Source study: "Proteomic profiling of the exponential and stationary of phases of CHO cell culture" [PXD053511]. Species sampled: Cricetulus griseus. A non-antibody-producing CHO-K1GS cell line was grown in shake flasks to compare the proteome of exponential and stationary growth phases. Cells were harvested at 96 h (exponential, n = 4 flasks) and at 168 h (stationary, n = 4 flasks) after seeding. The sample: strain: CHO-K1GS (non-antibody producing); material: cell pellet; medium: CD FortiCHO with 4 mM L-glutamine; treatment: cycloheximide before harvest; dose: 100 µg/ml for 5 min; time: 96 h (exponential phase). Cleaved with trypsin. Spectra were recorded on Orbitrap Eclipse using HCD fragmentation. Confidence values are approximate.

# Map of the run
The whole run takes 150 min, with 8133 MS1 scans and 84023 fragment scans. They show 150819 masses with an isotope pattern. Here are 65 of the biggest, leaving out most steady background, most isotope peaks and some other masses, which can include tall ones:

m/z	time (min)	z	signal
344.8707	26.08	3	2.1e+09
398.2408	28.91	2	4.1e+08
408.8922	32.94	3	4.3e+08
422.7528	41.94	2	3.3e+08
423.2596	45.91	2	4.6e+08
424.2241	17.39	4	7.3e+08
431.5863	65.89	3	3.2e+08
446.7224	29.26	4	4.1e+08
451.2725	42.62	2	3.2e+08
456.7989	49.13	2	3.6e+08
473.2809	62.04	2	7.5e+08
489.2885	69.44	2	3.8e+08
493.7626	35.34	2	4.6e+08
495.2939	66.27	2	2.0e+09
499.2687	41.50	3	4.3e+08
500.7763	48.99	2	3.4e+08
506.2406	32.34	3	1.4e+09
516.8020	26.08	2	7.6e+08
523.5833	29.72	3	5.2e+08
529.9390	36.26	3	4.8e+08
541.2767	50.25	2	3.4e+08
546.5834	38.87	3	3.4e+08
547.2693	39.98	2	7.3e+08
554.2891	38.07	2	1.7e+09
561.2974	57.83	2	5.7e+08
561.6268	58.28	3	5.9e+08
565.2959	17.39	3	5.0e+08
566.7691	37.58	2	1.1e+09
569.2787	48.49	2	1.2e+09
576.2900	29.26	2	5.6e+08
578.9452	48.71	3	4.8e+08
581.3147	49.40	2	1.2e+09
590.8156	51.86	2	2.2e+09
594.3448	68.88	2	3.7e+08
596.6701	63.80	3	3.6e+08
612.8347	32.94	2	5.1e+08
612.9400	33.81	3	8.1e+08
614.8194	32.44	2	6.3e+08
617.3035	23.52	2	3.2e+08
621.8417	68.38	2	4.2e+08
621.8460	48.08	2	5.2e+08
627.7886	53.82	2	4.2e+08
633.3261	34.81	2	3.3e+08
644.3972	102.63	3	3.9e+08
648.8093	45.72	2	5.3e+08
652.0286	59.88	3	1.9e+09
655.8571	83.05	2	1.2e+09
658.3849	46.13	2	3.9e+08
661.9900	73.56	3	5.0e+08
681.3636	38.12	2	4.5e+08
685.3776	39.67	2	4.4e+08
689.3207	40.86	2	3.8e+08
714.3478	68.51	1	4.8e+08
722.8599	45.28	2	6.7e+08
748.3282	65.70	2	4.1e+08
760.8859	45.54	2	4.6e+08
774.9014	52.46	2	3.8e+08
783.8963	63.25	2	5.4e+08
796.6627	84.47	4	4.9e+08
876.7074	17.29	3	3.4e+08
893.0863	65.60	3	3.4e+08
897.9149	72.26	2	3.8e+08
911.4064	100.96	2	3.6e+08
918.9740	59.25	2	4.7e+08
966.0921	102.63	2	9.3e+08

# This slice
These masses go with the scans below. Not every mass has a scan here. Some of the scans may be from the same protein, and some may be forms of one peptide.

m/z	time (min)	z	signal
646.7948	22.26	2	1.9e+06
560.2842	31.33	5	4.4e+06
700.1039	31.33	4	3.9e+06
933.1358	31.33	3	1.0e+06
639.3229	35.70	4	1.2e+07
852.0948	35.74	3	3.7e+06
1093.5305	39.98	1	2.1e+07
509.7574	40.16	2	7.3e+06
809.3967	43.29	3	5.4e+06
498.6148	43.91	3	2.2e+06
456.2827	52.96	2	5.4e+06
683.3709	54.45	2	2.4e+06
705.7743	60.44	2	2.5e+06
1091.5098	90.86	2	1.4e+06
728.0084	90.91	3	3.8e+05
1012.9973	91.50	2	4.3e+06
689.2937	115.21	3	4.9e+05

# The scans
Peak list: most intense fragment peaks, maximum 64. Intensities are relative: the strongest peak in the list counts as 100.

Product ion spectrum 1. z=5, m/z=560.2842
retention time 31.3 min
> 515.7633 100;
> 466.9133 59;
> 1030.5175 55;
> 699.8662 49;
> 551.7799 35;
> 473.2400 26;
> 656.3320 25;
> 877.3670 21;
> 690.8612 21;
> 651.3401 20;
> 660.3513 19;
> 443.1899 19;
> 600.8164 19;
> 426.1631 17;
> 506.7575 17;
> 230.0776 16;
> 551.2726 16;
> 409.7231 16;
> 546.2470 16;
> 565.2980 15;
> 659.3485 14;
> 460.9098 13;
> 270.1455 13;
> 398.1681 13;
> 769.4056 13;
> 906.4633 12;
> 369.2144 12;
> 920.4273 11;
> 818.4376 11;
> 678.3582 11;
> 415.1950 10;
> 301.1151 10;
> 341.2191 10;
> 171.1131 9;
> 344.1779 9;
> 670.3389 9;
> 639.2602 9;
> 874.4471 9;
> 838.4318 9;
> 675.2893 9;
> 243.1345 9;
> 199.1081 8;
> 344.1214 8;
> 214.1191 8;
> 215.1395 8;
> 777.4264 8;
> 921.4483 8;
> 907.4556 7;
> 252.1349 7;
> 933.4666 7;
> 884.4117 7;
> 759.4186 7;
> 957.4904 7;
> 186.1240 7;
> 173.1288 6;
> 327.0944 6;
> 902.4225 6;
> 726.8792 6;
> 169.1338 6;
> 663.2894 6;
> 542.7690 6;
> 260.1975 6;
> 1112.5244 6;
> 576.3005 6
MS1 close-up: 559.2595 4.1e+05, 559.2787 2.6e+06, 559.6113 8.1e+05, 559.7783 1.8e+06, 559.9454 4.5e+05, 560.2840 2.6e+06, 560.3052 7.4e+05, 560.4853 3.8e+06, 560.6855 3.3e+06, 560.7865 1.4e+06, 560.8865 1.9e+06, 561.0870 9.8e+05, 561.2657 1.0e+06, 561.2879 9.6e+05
Match: GGDNVSEEKPVVSTPTAVPDGENKKDK [probable]
Protein: Thioredoxin-related transmembrane protein 2 (Tmx2, G3HRH4)
Fragment matches:
818.4376,y7
409.7231,y7²⁺
933.4666,y8
1030.5175,y9
515.7633,y9²⁺
344.1779,y9³⁺
565.2980,y10²⁺
600.8164,y11²⁺
651.3401,y12²⁺
699.8662,y13²⁺
466.9133,y13³⁺
230.0776,b3
344.1214,b4
443.1899,b5
1112.5244,b11
506.7575,y9-H2O²⁺
690.8612,y13-H2O²⁺
327.0944,b4-NH3
426.1631,b5-NH3
415.1950,a5
171.1131,internal-AV
186.1240,internal-NV-CO
199.1081,internal-TP
214.1191,internal-NV
252.1349,internal-PTA-H2O
270.1455,internal-PTA
301.1151,internal-GEN
369.2144,internal-PTAV

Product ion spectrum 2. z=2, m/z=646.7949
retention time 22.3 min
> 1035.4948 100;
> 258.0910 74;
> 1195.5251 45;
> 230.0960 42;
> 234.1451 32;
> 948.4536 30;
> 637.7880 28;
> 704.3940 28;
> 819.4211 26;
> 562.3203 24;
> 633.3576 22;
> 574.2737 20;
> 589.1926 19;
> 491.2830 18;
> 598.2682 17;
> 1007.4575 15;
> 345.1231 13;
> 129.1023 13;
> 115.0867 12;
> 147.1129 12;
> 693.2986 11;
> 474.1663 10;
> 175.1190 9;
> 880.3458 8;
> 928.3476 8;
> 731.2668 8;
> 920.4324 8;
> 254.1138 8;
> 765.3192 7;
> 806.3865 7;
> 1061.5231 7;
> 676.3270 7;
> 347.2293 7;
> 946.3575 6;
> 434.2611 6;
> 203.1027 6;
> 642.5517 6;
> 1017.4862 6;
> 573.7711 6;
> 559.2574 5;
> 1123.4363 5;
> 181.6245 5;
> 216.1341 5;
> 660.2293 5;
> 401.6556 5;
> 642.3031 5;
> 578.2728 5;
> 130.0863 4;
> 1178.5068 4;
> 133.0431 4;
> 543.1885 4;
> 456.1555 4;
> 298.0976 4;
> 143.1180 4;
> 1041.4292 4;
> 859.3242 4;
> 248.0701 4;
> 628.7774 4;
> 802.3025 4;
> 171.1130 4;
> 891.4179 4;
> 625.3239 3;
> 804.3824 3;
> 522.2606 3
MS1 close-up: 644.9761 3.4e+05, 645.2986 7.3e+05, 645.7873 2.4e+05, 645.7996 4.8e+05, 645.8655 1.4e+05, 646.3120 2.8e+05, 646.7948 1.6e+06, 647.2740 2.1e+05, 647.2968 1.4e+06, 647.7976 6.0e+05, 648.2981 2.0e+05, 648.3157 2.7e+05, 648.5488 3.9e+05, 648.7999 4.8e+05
Match: PC[Carbamidomethyl]SEDAAAGSISK [confident]
Protein: Deoxyuridine 5'-triphosphate nucleotidohydrolase (Dut, A0A3L7HGX8)
Fragment matches:
147.1129,y1
234.1451,y2
347.2293,y3
434.2611,y4
491.2830,y5
562.3203,y6
633.3576,y7
704.3940,y8
819.4211,y9
1035.4948,y11
1195.5251,y12
598.2682,y12²⁺
258.0910,b2
345.1231,b3
474.1663,b4
589.1926,b5
660.2293,b6
731.2668,b7
802.3025,b8
859.3242,b9
946.3575,b10
129.1023,y1-H2O
130.0863,y1-NH3
216.1341,y2-H2O
1017.4862,y11-H2O
1178.5068,y12-NH3
456.1555,b4-H2O
928.3476,b10-H2O
1041.4292,b11-H2O
230.0960,a2
637.7880,parent-H2O²⁺
248.0701,internal-C[Carbamidomethyl]S
133.0431,imm(C(cam))

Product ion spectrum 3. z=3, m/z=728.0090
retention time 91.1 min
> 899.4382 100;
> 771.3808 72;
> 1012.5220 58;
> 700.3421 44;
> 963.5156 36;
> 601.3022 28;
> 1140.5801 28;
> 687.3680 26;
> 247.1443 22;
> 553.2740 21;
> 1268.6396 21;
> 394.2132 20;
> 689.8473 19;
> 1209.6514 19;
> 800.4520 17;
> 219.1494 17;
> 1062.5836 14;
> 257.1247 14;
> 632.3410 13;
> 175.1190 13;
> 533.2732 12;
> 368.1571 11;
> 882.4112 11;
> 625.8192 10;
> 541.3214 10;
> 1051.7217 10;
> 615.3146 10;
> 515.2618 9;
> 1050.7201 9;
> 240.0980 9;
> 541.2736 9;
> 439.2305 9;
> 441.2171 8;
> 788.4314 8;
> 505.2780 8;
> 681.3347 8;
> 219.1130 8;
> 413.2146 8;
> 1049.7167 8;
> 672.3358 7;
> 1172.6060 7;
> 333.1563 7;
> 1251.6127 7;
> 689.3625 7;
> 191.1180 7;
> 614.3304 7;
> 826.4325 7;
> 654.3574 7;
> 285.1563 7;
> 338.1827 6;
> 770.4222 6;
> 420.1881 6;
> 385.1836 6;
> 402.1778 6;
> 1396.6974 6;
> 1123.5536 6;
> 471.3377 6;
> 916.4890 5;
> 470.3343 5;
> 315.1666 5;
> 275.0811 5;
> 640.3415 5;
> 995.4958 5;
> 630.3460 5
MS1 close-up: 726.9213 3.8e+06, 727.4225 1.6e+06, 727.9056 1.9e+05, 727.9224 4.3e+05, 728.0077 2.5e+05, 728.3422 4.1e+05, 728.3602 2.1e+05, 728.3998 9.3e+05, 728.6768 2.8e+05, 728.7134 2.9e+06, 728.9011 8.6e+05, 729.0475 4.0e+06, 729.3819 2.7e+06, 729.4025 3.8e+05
Match: AAGYDLYSAYEYTIPPMEK [possible]
Protein: Deoxyuridine 5'-triphosphate nucleotidohydrolase (Dut, A0A3L7HGX8), if the peptide is right
Fragment matches:
601.3022,y5
Probable co-eluting peptide: FANSLVGVQQQLQAFNTYR (3+, m/z 728.71): y1 175.1190, b2 219.1130, b3 333.1563, y2 338.1827, b4 420.1881, y3 439.2305, b5 533.2732, y4 553.2740, b6 632.3410, b7 689.3625, y5 700.3421, y6 771.3808, b8 788.4314, y7 899.4382, b9 916.4890, y8 1012.5220, y9 1140.5801, b11 1172.6060, y10 1268.6396, y11 1396.6974

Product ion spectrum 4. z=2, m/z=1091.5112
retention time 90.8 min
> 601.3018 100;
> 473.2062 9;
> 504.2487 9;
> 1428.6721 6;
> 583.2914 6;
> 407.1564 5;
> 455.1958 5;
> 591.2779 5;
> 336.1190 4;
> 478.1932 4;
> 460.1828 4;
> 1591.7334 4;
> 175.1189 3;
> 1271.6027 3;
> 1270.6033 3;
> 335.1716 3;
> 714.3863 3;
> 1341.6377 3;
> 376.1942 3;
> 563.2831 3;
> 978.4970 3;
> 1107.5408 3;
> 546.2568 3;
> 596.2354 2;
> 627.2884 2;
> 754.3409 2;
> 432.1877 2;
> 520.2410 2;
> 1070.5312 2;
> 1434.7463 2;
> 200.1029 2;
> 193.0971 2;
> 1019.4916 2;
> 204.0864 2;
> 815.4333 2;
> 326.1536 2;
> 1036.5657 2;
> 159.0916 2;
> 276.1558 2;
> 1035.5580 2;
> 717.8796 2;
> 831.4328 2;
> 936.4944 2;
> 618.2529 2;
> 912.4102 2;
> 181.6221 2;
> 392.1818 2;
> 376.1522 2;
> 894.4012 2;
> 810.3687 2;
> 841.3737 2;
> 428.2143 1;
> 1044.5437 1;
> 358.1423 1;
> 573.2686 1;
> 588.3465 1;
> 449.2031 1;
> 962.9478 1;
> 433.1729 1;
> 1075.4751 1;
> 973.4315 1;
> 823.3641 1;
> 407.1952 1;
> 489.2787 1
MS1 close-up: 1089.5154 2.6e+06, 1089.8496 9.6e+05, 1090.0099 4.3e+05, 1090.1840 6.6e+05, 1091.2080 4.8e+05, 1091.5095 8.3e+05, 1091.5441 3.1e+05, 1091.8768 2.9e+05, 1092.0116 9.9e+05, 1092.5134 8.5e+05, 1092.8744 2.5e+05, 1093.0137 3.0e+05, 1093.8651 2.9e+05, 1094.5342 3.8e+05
Match: AAGYDLYSAYEYTIPPMEK [confident]
Protein: Deoxyuridine 5'-triphosphate nucleotidohydrolase (Dut, A0A3L7HGX8)
Fragment matches:
276.1558,y2
407.1952,y3
504.2487,y4
601.3018,y5
714.3863,y6
815.4333,y7
978.4970,y8
1107.5408,y9
1270.6033,y10
1341.6377,y11
1428.6721,y12
1591.7334,y13
200.1029,b3
478.1932,b5
591.2779,b6
754.3409,b7
841.3737,b8
912.4102,b9
1075.4751,b10
583.2914,y5-H2O
627.2884,y10-NH3²⁺
460.1828,b5-H2O
573.2686,b6-H2O
823.3641,b8-H2O
894.4012,b9-H2O
563.2831,a6
326.1536,internal-PPM
336.1190,internal-GYD
358.1423,internal-PME
392.1818,internal-YDL
407.1564,internal-AGYD
449.2031,internal-GYDL
455.1958,internal-PPME
1271.6027,y10 iso1

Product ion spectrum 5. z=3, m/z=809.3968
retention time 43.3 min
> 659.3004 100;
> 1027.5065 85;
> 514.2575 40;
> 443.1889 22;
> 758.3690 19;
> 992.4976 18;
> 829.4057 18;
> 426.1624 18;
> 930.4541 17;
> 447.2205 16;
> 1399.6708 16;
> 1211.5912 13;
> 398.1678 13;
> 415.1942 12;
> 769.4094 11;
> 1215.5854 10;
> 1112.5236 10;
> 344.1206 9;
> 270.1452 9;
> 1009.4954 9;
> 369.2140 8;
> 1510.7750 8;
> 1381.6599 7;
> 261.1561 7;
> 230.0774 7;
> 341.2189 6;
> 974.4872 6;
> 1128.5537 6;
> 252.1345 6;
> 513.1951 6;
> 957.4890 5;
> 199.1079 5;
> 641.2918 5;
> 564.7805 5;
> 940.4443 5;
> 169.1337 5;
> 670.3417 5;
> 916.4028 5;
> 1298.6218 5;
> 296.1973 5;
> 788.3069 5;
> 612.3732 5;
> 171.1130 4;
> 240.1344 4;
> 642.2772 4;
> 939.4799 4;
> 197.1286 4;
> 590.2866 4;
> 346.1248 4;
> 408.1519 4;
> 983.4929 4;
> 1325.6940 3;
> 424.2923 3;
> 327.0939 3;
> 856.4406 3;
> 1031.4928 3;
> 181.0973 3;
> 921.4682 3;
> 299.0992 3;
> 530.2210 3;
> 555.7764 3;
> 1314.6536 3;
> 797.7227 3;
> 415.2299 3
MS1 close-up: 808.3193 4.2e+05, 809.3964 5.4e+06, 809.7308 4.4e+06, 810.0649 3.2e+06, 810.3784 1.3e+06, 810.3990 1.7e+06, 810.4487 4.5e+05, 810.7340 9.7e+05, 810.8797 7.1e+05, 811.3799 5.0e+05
Relative to scan 1, the neutral mass is about 371.22 Da lighter. Shared peaks include scan 1's b3, b4, b5 and b11. Shifted by that mass, divided by the ion's charge: that scan's y7 to 447.2205 (y4 here), y9 to 659.3004 (y6 here), y13²⁺ to 514.2575 (y10²⁺ here).
Match: GGDNVSEEKPVVSTPTAVPDGENK [confident]
Protein: Thioredoxin-related transmembrane protein 2 (Tmx2, G3HRH4)
Fragment matches:
261.1561,y2
447.2205,y4
659.3004,y6
758.3690,y7
829.4057,y8
930.4541,y9
1027.5065,y10
514.2575,y10²⁺
1128.5537,y11
564.7805,y11²⁺
1215.5854,y12
1314.6536,y13
1510.7750,y15
992.4976,y19²⁺
230.0774,b3
344.1206,b4
443.1889,b5
530.2210,b6
788.3069,b8
916.4028,b9
1112.5236,b11
1211.5912,b12
1298.6218,b13
1399.6708,b14
641.2918,y6-H2O
642.2772,y6-NH3
1009.4954,y10-H2O
555.7764,y11-H2O²⁺
983.4929,y19-H2O²⁺
327.0939,b4-NH3
426.1624,b5-NH3
513.1951,b6-NH3
1381.6599,b14-H2O
415.1942,a5
169.1337,internal-PV-CO
171.1130,internal-AV
181.0973,internal-TP-H2O
197.1286,internal-PV
199.1079,internal-TP
252.1345,internal-PTA-H2O
270.1452,internal-PTA
296.1973,internal-PVV
346.1248,internal-SEE
369.2140,internal-PTAV
424.2923,internal-KPVV

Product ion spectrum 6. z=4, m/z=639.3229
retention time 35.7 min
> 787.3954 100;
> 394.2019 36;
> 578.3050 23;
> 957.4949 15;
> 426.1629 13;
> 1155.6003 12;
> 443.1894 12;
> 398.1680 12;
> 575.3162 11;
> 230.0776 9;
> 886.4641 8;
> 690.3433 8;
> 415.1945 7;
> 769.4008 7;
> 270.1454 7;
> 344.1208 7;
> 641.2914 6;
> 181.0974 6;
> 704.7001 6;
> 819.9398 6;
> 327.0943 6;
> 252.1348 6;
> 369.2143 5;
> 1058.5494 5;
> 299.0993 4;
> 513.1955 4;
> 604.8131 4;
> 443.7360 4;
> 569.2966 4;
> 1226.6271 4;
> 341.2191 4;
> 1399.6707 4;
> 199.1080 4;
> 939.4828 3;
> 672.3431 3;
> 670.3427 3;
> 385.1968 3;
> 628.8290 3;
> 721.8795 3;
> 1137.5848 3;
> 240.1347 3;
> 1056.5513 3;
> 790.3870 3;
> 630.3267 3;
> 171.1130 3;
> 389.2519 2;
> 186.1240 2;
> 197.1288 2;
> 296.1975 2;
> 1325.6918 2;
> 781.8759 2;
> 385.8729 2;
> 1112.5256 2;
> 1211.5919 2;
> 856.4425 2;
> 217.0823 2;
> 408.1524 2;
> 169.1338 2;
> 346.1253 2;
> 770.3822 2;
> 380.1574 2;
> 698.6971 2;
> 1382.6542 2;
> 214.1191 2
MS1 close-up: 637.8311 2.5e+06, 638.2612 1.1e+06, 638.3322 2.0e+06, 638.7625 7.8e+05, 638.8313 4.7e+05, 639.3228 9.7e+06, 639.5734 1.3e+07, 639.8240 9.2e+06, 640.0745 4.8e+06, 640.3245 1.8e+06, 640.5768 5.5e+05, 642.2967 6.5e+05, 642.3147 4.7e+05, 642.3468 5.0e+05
Relative to scan 5, the neutral mass is about 128.09 Da heavier. Shared peaks include scan 5's b3, b4, b5, b11, b12 and b14. Moved by the same mass: scan 5's y2 to 389.2519 (y3 here), y4 to 575.3162 (y5 here), y6 to 787.3954 (y7 here), y7 to 886.4641 (y8 here), y8 to 957.4949 (y9 here).
Match: GGDNVSEEKPVVSTPTAVPDGENKK [confident]
Protein: Thioredoxin-related transmembrane protein 2 (Tmx2, G3HRH4)
Fragment matches:
389.2519,y3
575.3162,y5
690.3433,y6
787.3954,y7
394.2019,y7²⁺
886.4641,y8
443.7360,y8²⁺
957.4949,y9
1058.5494,y10
1155.6003,y11
578.3050,y11²⁺
385.8729,y11³⁺
628.8290,y12²⁺
672.3431,y13²⁺
721.8795,y14²⁺
819.9398,y16²⁺
1056.5513,y20²⁺
704.7001,y20³⁺
230.0776,b3
344.1208,b4
443.1894,b5
1112.5256,b11
1211.5919,b12
1399.6707,b14
385.1968,y7-H2O²⁺
939.4828,y9-H2O
1137.5848,y11-H2O
569.2966,y11-H2O²⁺
327.0943,b4-NH3
426.1629,b5-NH3
513.1955,b6-NH3
1382.6542,b14-NH3
790.3870,b16-H2O²⁺
415.1945,a5
169.1338,internal-PV-CO
171.1130,internal-AV
181.0974,internal-TP-H2O
186.1240,internal-NV-CO
197.1288,internal-PV
199.1080,internal-TP
214.1191,internal-NV
217.0823,internal-SE
252.1348,internal-PTA-H2O
270.1454,internal-PTA
296.1975,internal-PVV
346.1253,internal-SEE
369.2143,internal-PTAV
641.2914,internal-PDGENK

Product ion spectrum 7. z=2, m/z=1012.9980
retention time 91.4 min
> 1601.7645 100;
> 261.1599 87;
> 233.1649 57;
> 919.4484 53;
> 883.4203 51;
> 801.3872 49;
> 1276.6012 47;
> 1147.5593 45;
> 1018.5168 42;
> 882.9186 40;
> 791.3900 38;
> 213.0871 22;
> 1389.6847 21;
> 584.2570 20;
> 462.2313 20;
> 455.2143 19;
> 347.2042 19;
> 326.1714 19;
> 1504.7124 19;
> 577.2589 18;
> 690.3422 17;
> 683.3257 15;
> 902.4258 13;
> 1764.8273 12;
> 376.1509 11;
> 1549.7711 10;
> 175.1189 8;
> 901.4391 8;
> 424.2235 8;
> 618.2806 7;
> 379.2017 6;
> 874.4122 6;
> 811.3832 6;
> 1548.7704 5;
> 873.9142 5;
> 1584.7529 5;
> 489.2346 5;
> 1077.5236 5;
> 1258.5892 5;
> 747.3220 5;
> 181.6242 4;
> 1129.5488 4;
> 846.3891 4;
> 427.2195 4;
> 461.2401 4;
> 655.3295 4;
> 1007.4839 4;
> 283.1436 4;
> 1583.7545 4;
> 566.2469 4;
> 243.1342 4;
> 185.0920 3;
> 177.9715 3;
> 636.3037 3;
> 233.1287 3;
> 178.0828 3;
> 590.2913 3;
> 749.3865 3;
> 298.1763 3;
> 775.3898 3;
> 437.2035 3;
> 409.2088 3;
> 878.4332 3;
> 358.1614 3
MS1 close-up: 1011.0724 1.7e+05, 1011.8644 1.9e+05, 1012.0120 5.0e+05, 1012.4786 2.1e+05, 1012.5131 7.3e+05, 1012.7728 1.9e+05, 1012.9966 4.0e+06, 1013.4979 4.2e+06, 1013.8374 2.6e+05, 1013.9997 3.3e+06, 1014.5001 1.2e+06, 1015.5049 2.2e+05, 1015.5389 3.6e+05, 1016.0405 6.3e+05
Match: IFYPDLEEVQTLDDTAR [confident]
Protein: Deoxyuridine 5'-triphosphate nucleotidohydrolase (Dut, A0A3L7HGX8)
Fragment matches:
175.1189,y1
347.2042,y3
462.2313,y4
577.2589,y5
690.3422,y6
791.3900,y7
919.4484,y8
1018.5168,y9
1147.5593,y10
1276.6012,y11
1389.6847,y12
1504.7124,y13
1601.7645,y14
801.3872,y14²⁺
1764.8273,y15
882.9186,y15²⁺
261.1599,b2
424.2235,b3
636.3037,b5
749.3865,b6
878.4332,b7
901.4391,y8-H2O
902.4258,y8-NH3
1129.5488,y10-H2O
1258.5892,y11-H2O
1583.7545,y14-H2O
1584.7529,y14-NH3
873.9142,y15-H2O²⁺
874.4122,y15-NH3²⁺
233.1649,a2
185.0920,internal-PD-CO
213.0871,internal-PD
243.1342,internal-LE
326.1714,internal-PDL
358.1614,internal-DLE
376.1509,internal-YPD
455.2143,internal-PDLE
489.2346,internal-YPDL
584.2570,internal-PDLEE
683.3257,internal-PDLEEV
883.4203,y15²⁺ iso1

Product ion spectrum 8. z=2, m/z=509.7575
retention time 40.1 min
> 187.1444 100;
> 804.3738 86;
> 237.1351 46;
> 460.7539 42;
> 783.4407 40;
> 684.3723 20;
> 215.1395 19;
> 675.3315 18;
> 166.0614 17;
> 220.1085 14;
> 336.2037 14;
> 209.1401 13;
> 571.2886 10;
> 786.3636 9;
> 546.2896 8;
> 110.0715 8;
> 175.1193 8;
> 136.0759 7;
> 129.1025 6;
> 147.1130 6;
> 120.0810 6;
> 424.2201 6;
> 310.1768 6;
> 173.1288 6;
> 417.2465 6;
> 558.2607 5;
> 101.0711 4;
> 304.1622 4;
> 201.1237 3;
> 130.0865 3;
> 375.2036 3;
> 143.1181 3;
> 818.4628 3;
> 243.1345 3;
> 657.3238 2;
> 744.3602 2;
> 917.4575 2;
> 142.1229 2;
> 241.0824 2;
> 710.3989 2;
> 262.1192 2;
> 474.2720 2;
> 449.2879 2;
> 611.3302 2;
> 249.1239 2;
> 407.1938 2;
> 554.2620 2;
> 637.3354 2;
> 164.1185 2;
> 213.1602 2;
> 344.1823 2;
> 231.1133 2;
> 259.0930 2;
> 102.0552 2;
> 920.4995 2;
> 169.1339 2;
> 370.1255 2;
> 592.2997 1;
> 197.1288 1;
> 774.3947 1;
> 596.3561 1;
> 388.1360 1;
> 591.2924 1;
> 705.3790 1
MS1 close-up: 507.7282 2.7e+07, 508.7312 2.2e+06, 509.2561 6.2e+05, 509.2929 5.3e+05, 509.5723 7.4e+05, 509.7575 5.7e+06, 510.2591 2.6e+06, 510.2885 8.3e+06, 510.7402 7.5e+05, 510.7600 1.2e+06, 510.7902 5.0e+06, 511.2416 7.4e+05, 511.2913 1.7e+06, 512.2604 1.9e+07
Match: TIEEELER [confident]
Protein: Thioredoxin-related transmembrane protein 2 (Tmx2, G3HRH4)
Fragment matches:
175.1193,y1
304.1622,y2
417.2465,y3
546.2896,y4
675.3315,y5
804.3738,y6
917.4575,y7
215.1395,b2
344.1823,b3
657.3238,y5-H2O
786.3636,y6-H2O
197.1288,b2-H2O
187.1444,a2
241.0824,internal-EE-H2O
243.1345,internal-IE
259.0930,internal-EE
370.1255,internal-EEE-H2O
388.1360,internal-EEE
102.0552,imm(E)
Probable co-eluting peptide: VHVIFNYK (2+, m/z 510.29): y1 147.1130, b2 237.1351, y2 310.1768, b3 336.2037, y3 424.2201, b4 449.2879, y4 571.2886, b5 596.3561, y5 684.3723, b6 710.3989, y6 783.4407, y7 920.4995

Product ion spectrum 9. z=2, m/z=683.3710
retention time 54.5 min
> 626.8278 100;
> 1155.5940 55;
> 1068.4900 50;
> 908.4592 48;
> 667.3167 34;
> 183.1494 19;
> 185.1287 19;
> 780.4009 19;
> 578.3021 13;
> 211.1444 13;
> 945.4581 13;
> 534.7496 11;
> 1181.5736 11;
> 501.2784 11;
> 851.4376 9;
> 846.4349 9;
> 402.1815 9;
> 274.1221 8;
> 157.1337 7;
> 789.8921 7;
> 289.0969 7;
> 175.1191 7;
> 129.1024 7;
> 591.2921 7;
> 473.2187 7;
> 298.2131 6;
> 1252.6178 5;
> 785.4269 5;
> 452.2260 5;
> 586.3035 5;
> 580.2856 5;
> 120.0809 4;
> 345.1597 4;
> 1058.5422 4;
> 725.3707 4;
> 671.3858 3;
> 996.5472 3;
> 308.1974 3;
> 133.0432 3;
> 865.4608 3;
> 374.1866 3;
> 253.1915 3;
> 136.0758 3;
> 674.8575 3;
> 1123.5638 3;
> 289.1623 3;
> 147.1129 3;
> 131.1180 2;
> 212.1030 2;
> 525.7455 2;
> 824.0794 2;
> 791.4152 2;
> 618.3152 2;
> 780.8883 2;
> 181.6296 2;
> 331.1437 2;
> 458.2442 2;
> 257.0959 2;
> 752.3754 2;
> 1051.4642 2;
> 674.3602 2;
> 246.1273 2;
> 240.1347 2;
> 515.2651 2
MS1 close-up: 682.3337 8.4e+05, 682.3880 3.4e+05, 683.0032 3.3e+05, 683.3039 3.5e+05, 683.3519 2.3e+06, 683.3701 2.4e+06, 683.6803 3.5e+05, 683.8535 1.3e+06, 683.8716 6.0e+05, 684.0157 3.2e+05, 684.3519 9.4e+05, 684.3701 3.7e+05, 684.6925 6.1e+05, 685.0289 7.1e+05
Match: LPPIC[Carbamidomethyl]NGLPTQR [confident]
Protein: Thioredoxin-related transmembrane protein 2 (Tmx2, G3HRH4)
Fragment matches:
175.1191,y1
501.2784,y4
671.3858,y6
785.4269,y7
945.4581,y8
1058.5422,y9
1155.5940,y10
578.3021,y10²⁺
626.8278,y11²⁺
211.1444,b2
308.1974,b3
752.3754,b7
865.4608,b8
618.3152,y11-NH3²⁺
183.1494,a2
674.3602,parent-H2O²⁺
674.8575,parent-NH3²⁺
246.1273,internal-IC[Carbamidomethyl]-CO
274.1221,internal-IC[Carbamidomethyl]
133.0432,imm(C(cam))

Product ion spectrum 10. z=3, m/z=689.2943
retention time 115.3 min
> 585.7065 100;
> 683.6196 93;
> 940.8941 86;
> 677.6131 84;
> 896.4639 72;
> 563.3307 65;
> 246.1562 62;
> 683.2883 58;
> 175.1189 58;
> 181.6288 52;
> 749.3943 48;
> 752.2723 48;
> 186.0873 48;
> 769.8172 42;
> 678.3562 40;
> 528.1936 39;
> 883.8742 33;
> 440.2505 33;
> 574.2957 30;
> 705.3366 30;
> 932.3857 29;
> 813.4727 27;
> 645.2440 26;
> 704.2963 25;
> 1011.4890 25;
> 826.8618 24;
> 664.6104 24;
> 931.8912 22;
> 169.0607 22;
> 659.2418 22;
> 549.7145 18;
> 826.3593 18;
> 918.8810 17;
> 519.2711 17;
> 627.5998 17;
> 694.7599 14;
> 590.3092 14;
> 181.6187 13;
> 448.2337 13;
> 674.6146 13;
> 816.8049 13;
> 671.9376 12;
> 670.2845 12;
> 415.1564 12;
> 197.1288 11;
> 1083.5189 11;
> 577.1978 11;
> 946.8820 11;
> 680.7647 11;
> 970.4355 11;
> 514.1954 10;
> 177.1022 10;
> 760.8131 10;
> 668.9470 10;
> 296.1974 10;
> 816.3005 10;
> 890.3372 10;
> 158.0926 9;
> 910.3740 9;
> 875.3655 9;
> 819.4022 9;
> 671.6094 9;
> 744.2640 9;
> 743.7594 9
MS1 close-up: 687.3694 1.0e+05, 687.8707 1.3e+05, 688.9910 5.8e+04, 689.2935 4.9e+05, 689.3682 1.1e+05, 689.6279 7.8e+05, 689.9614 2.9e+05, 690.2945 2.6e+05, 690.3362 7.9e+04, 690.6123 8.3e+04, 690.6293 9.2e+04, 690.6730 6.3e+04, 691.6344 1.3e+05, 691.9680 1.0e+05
Match: no peptide assigned

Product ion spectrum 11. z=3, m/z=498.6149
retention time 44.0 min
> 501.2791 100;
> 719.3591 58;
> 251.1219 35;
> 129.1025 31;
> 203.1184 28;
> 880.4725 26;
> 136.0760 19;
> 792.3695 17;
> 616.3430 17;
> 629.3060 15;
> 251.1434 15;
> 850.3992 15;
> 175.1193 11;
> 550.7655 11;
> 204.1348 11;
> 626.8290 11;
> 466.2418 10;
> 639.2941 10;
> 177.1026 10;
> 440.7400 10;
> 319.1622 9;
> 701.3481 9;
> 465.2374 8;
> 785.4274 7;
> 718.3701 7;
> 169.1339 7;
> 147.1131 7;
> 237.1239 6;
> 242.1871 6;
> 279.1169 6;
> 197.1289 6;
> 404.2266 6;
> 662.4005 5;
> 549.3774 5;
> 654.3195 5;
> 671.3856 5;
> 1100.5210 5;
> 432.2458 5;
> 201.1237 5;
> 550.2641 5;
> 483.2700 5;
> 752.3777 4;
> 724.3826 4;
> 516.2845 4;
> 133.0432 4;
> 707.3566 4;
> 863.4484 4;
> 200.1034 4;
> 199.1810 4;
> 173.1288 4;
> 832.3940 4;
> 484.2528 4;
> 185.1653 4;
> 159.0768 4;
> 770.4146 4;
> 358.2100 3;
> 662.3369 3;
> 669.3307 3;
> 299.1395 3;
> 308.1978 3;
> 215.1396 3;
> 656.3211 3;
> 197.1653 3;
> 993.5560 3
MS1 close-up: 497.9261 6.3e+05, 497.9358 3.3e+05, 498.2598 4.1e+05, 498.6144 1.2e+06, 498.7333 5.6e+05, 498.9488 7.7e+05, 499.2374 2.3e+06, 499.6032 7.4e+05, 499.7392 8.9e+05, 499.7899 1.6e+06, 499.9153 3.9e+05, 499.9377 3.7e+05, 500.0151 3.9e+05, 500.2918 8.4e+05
Compared with scan 9, the neutral mass is about 128.10 Da heavier. The peaks in common include that scan's y1, y4, y6, y7 and y11²⁺. Moved by the same mass: that scan's b7 to 880.4725 (b8 here), b8 to 993.5560 (b9 here).
Match: KLPPIC[Carbamidomethyl]NGLPTQR [confident]
Protein: Thioredoxin-related transmembrane protein 2 (Tmx2, G3HRH4)
Fragment matches:
175.1193,y1
404.2266,y3
501.2791,y4
251.1434,y4²⁺
671.3856,y6
785.4274,y7
626.8290,y11²⁺
242.1871,b2
549.3774,b5
880.4725,b8
440.7400,b8²⁺
993.5560,b9
483.2700,y4-H2O
484.2528,y4-NH3
863.4484,b8-NH3
308.1978,internal-LPP
639.2941,internal-PPIC[Carbamidomethyl]NG
133.0432,imm(C(cam))

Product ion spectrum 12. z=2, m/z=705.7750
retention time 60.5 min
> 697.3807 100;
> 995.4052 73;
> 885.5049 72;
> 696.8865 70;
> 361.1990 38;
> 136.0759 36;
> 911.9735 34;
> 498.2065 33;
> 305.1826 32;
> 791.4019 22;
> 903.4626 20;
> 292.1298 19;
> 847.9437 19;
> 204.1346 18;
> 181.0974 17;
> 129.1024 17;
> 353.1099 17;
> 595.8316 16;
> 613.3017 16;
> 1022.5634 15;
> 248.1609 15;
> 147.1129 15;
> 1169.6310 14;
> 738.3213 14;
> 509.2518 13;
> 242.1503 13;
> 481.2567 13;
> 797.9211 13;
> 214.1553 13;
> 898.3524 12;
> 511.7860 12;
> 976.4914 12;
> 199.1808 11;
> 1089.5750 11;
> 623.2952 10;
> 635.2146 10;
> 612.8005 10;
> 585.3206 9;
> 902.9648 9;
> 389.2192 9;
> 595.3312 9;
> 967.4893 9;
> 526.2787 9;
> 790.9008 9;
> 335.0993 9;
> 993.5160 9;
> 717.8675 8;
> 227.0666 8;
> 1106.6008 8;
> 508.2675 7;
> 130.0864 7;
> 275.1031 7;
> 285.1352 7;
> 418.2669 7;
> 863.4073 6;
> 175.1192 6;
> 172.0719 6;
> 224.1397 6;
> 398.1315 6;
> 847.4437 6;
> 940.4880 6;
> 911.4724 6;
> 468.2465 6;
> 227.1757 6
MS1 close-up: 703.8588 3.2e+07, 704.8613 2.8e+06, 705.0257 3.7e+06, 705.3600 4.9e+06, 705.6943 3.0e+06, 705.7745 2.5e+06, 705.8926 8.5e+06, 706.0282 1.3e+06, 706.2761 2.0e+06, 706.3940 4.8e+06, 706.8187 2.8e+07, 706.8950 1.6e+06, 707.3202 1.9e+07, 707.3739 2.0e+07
Match: EDGNPC[Carbamidomethyl]DFDWR [confident]
Protein: Thioredoxin-related transmembrane protein 2 (Tmx2, G3HRH4)
Fragment matches:
175.1192,y1
361.1990,y2
623.2952,y4
738.3213,y5
898.3524,y6
995.4052,y7
498.2065,y7²⁺
227.0666,b2-H2O
398.1315,b4-H2O
Probable co-eluting peptide: QLFHPEQLITGK (2+, m/z 705.89): y1 147.1129, y2 204.1346, b2 242.1503, y3 305.1826, b3 389.2192, y4 418.2669, b4 526.2787, y8 885.5049, b8 993.5160, y9 1022.5634, b9 1106.6008, y10 1169.6310

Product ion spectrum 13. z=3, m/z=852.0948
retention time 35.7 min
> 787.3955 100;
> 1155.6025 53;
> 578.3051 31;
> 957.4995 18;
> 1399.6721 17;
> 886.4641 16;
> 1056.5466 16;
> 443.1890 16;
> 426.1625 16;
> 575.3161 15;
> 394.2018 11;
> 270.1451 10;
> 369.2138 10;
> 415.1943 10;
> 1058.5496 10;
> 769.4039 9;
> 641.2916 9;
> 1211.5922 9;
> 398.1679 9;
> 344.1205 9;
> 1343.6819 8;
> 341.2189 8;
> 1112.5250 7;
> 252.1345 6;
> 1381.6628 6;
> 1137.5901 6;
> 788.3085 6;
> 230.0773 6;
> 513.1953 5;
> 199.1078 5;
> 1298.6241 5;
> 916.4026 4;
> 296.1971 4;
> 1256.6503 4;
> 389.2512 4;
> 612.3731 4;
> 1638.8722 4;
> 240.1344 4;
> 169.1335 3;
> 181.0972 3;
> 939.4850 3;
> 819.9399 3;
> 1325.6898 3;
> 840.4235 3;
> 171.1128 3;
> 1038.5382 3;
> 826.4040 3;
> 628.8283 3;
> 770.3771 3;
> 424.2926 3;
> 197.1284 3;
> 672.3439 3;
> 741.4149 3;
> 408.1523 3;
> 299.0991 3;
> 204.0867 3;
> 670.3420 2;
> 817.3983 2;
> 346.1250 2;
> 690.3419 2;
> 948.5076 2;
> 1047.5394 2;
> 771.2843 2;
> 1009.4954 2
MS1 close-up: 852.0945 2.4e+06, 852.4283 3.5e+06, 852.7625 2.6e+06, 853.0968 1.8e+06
Same neutral mass as scan 6, in a different charge state and at about the same time. Recurring here: scan 6's y9, y10, y11, y11²⁺, y12²⁺, y13²⁺, y16²⁺ and y20²⁺.
Match: GGDNVSEEKPVVSTPTAVPDGENKK [confident]
Protein: Thioredoxin-related transmembrane protein 2 (Tmx2, G3HRH4)
Fragment matches:
389.2512,y3
575.3161,y5
690.3419,y6
787.3955,y7
394.2018,y7²⁺
886.4641,y8
957.4995,y9
1058.5496,y10
1155.6025,y11
578.3051,y11²⁺
1256.6503,y12
628.8283,y12²⁺
1343.6819,y13
672.3439,y13²⁺
1638.8722,y16
819.9399,y16²⁺
948.5076,y18²⁺
1056.5466,y20²⁺
230.0773,b3
344.1205,b4
443.1890,b5
788.3085,b8
916.4026,b9
1112.5250,b11
1211.5922,b12
1298.6241,b13
1399.6721,b14
939.4850,y9-H2O
1137.5901,y11-H2O
1047.5394,y20-H2O²⁺
426.1625,b5-NH3
513.1953,b6-NH3
771.2843,b8-NH3
1381.6628,b14-H2O
415.1943,a5
169.1335,internal-PV-CO
171.1128,internal-AV
181.0972,internal-TP-H2O
197.1284,internal-PV
199.1078,internal-TP
252.1345,internal-PTA-H2O
270.1451,internal-PTA
296.1971,internal-PVV
346.1250,internal-SEE
369.2138,internal-PTAV
424.2926,internal-KPVV
641.2916,internal-PDGENK

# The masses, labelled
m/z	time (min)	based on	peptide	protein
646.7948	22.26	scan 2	PC[Carbamidomethyl]SEDAAAGSISK	Dut
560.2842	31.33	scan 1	GGDNVSEEKPVVSTPTAVPDGENKKDK	Tmx2
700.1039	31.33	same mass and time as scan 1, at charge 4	GGDNVSEEKPVVSTPTAVPDGENKKDK	Tmx2
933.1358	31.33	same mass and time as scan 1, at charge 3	GGDNVSEEKPVVSTPTAVPDGENKKDK	Tmx2
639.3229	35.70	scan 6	GGDNVSEEKPVVSTPTAVPDGENKK	Tmx2
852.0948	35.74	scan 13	GGDNVSEEKPVVSTPTAVPDGENKK	Tmx2
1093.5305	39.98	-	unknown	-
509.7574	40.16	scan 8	TIEEELER	Tmx2
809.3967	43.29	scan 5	GGDNVSEEKPVVSTPTAVPDGENK	Tmx2
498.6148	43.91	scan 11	KLPPIC[Carbamidomethyl]NGLPTQR	Tmx2
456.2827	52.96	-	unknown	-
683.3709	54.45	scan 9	LPPIC[Carbamidomethyl]NGLPTQR	Tmx2
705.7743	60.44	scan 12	EDGNPC[Carbamidomethyl]DFDWR	Tmx2
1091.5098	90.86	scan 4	AAGYDLYSAYEYTIPPMEK	Dut
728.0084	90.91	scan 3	AAGYDLYSAYEYTIPPMEK (uncertain)	Dut, if the peptide is right
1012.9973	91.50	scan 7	IFYPDLEEVQTLDDTAR	Dut
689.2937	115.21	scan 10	unknown	-

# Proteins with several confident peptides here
- Scans 1, 5, 6, 8, 9, 11, 12 and 13: 7 peptides of Thioredoxin-related transmembrane protein 2 (Tmx2, G3HRH4). These scans cover residues 41-64, 145-152 and 270-296 of its 296 residues.
- Scans 2, 4 and 7: 3 peptides of Deoxyuridine 5'-triphosphate nucleotidohydrolase (Dut, A0A3L7HGX8). These scans cover residues 2-14, 43-61 and 135-151 of its 162 residues. Scan 3 may belong here too.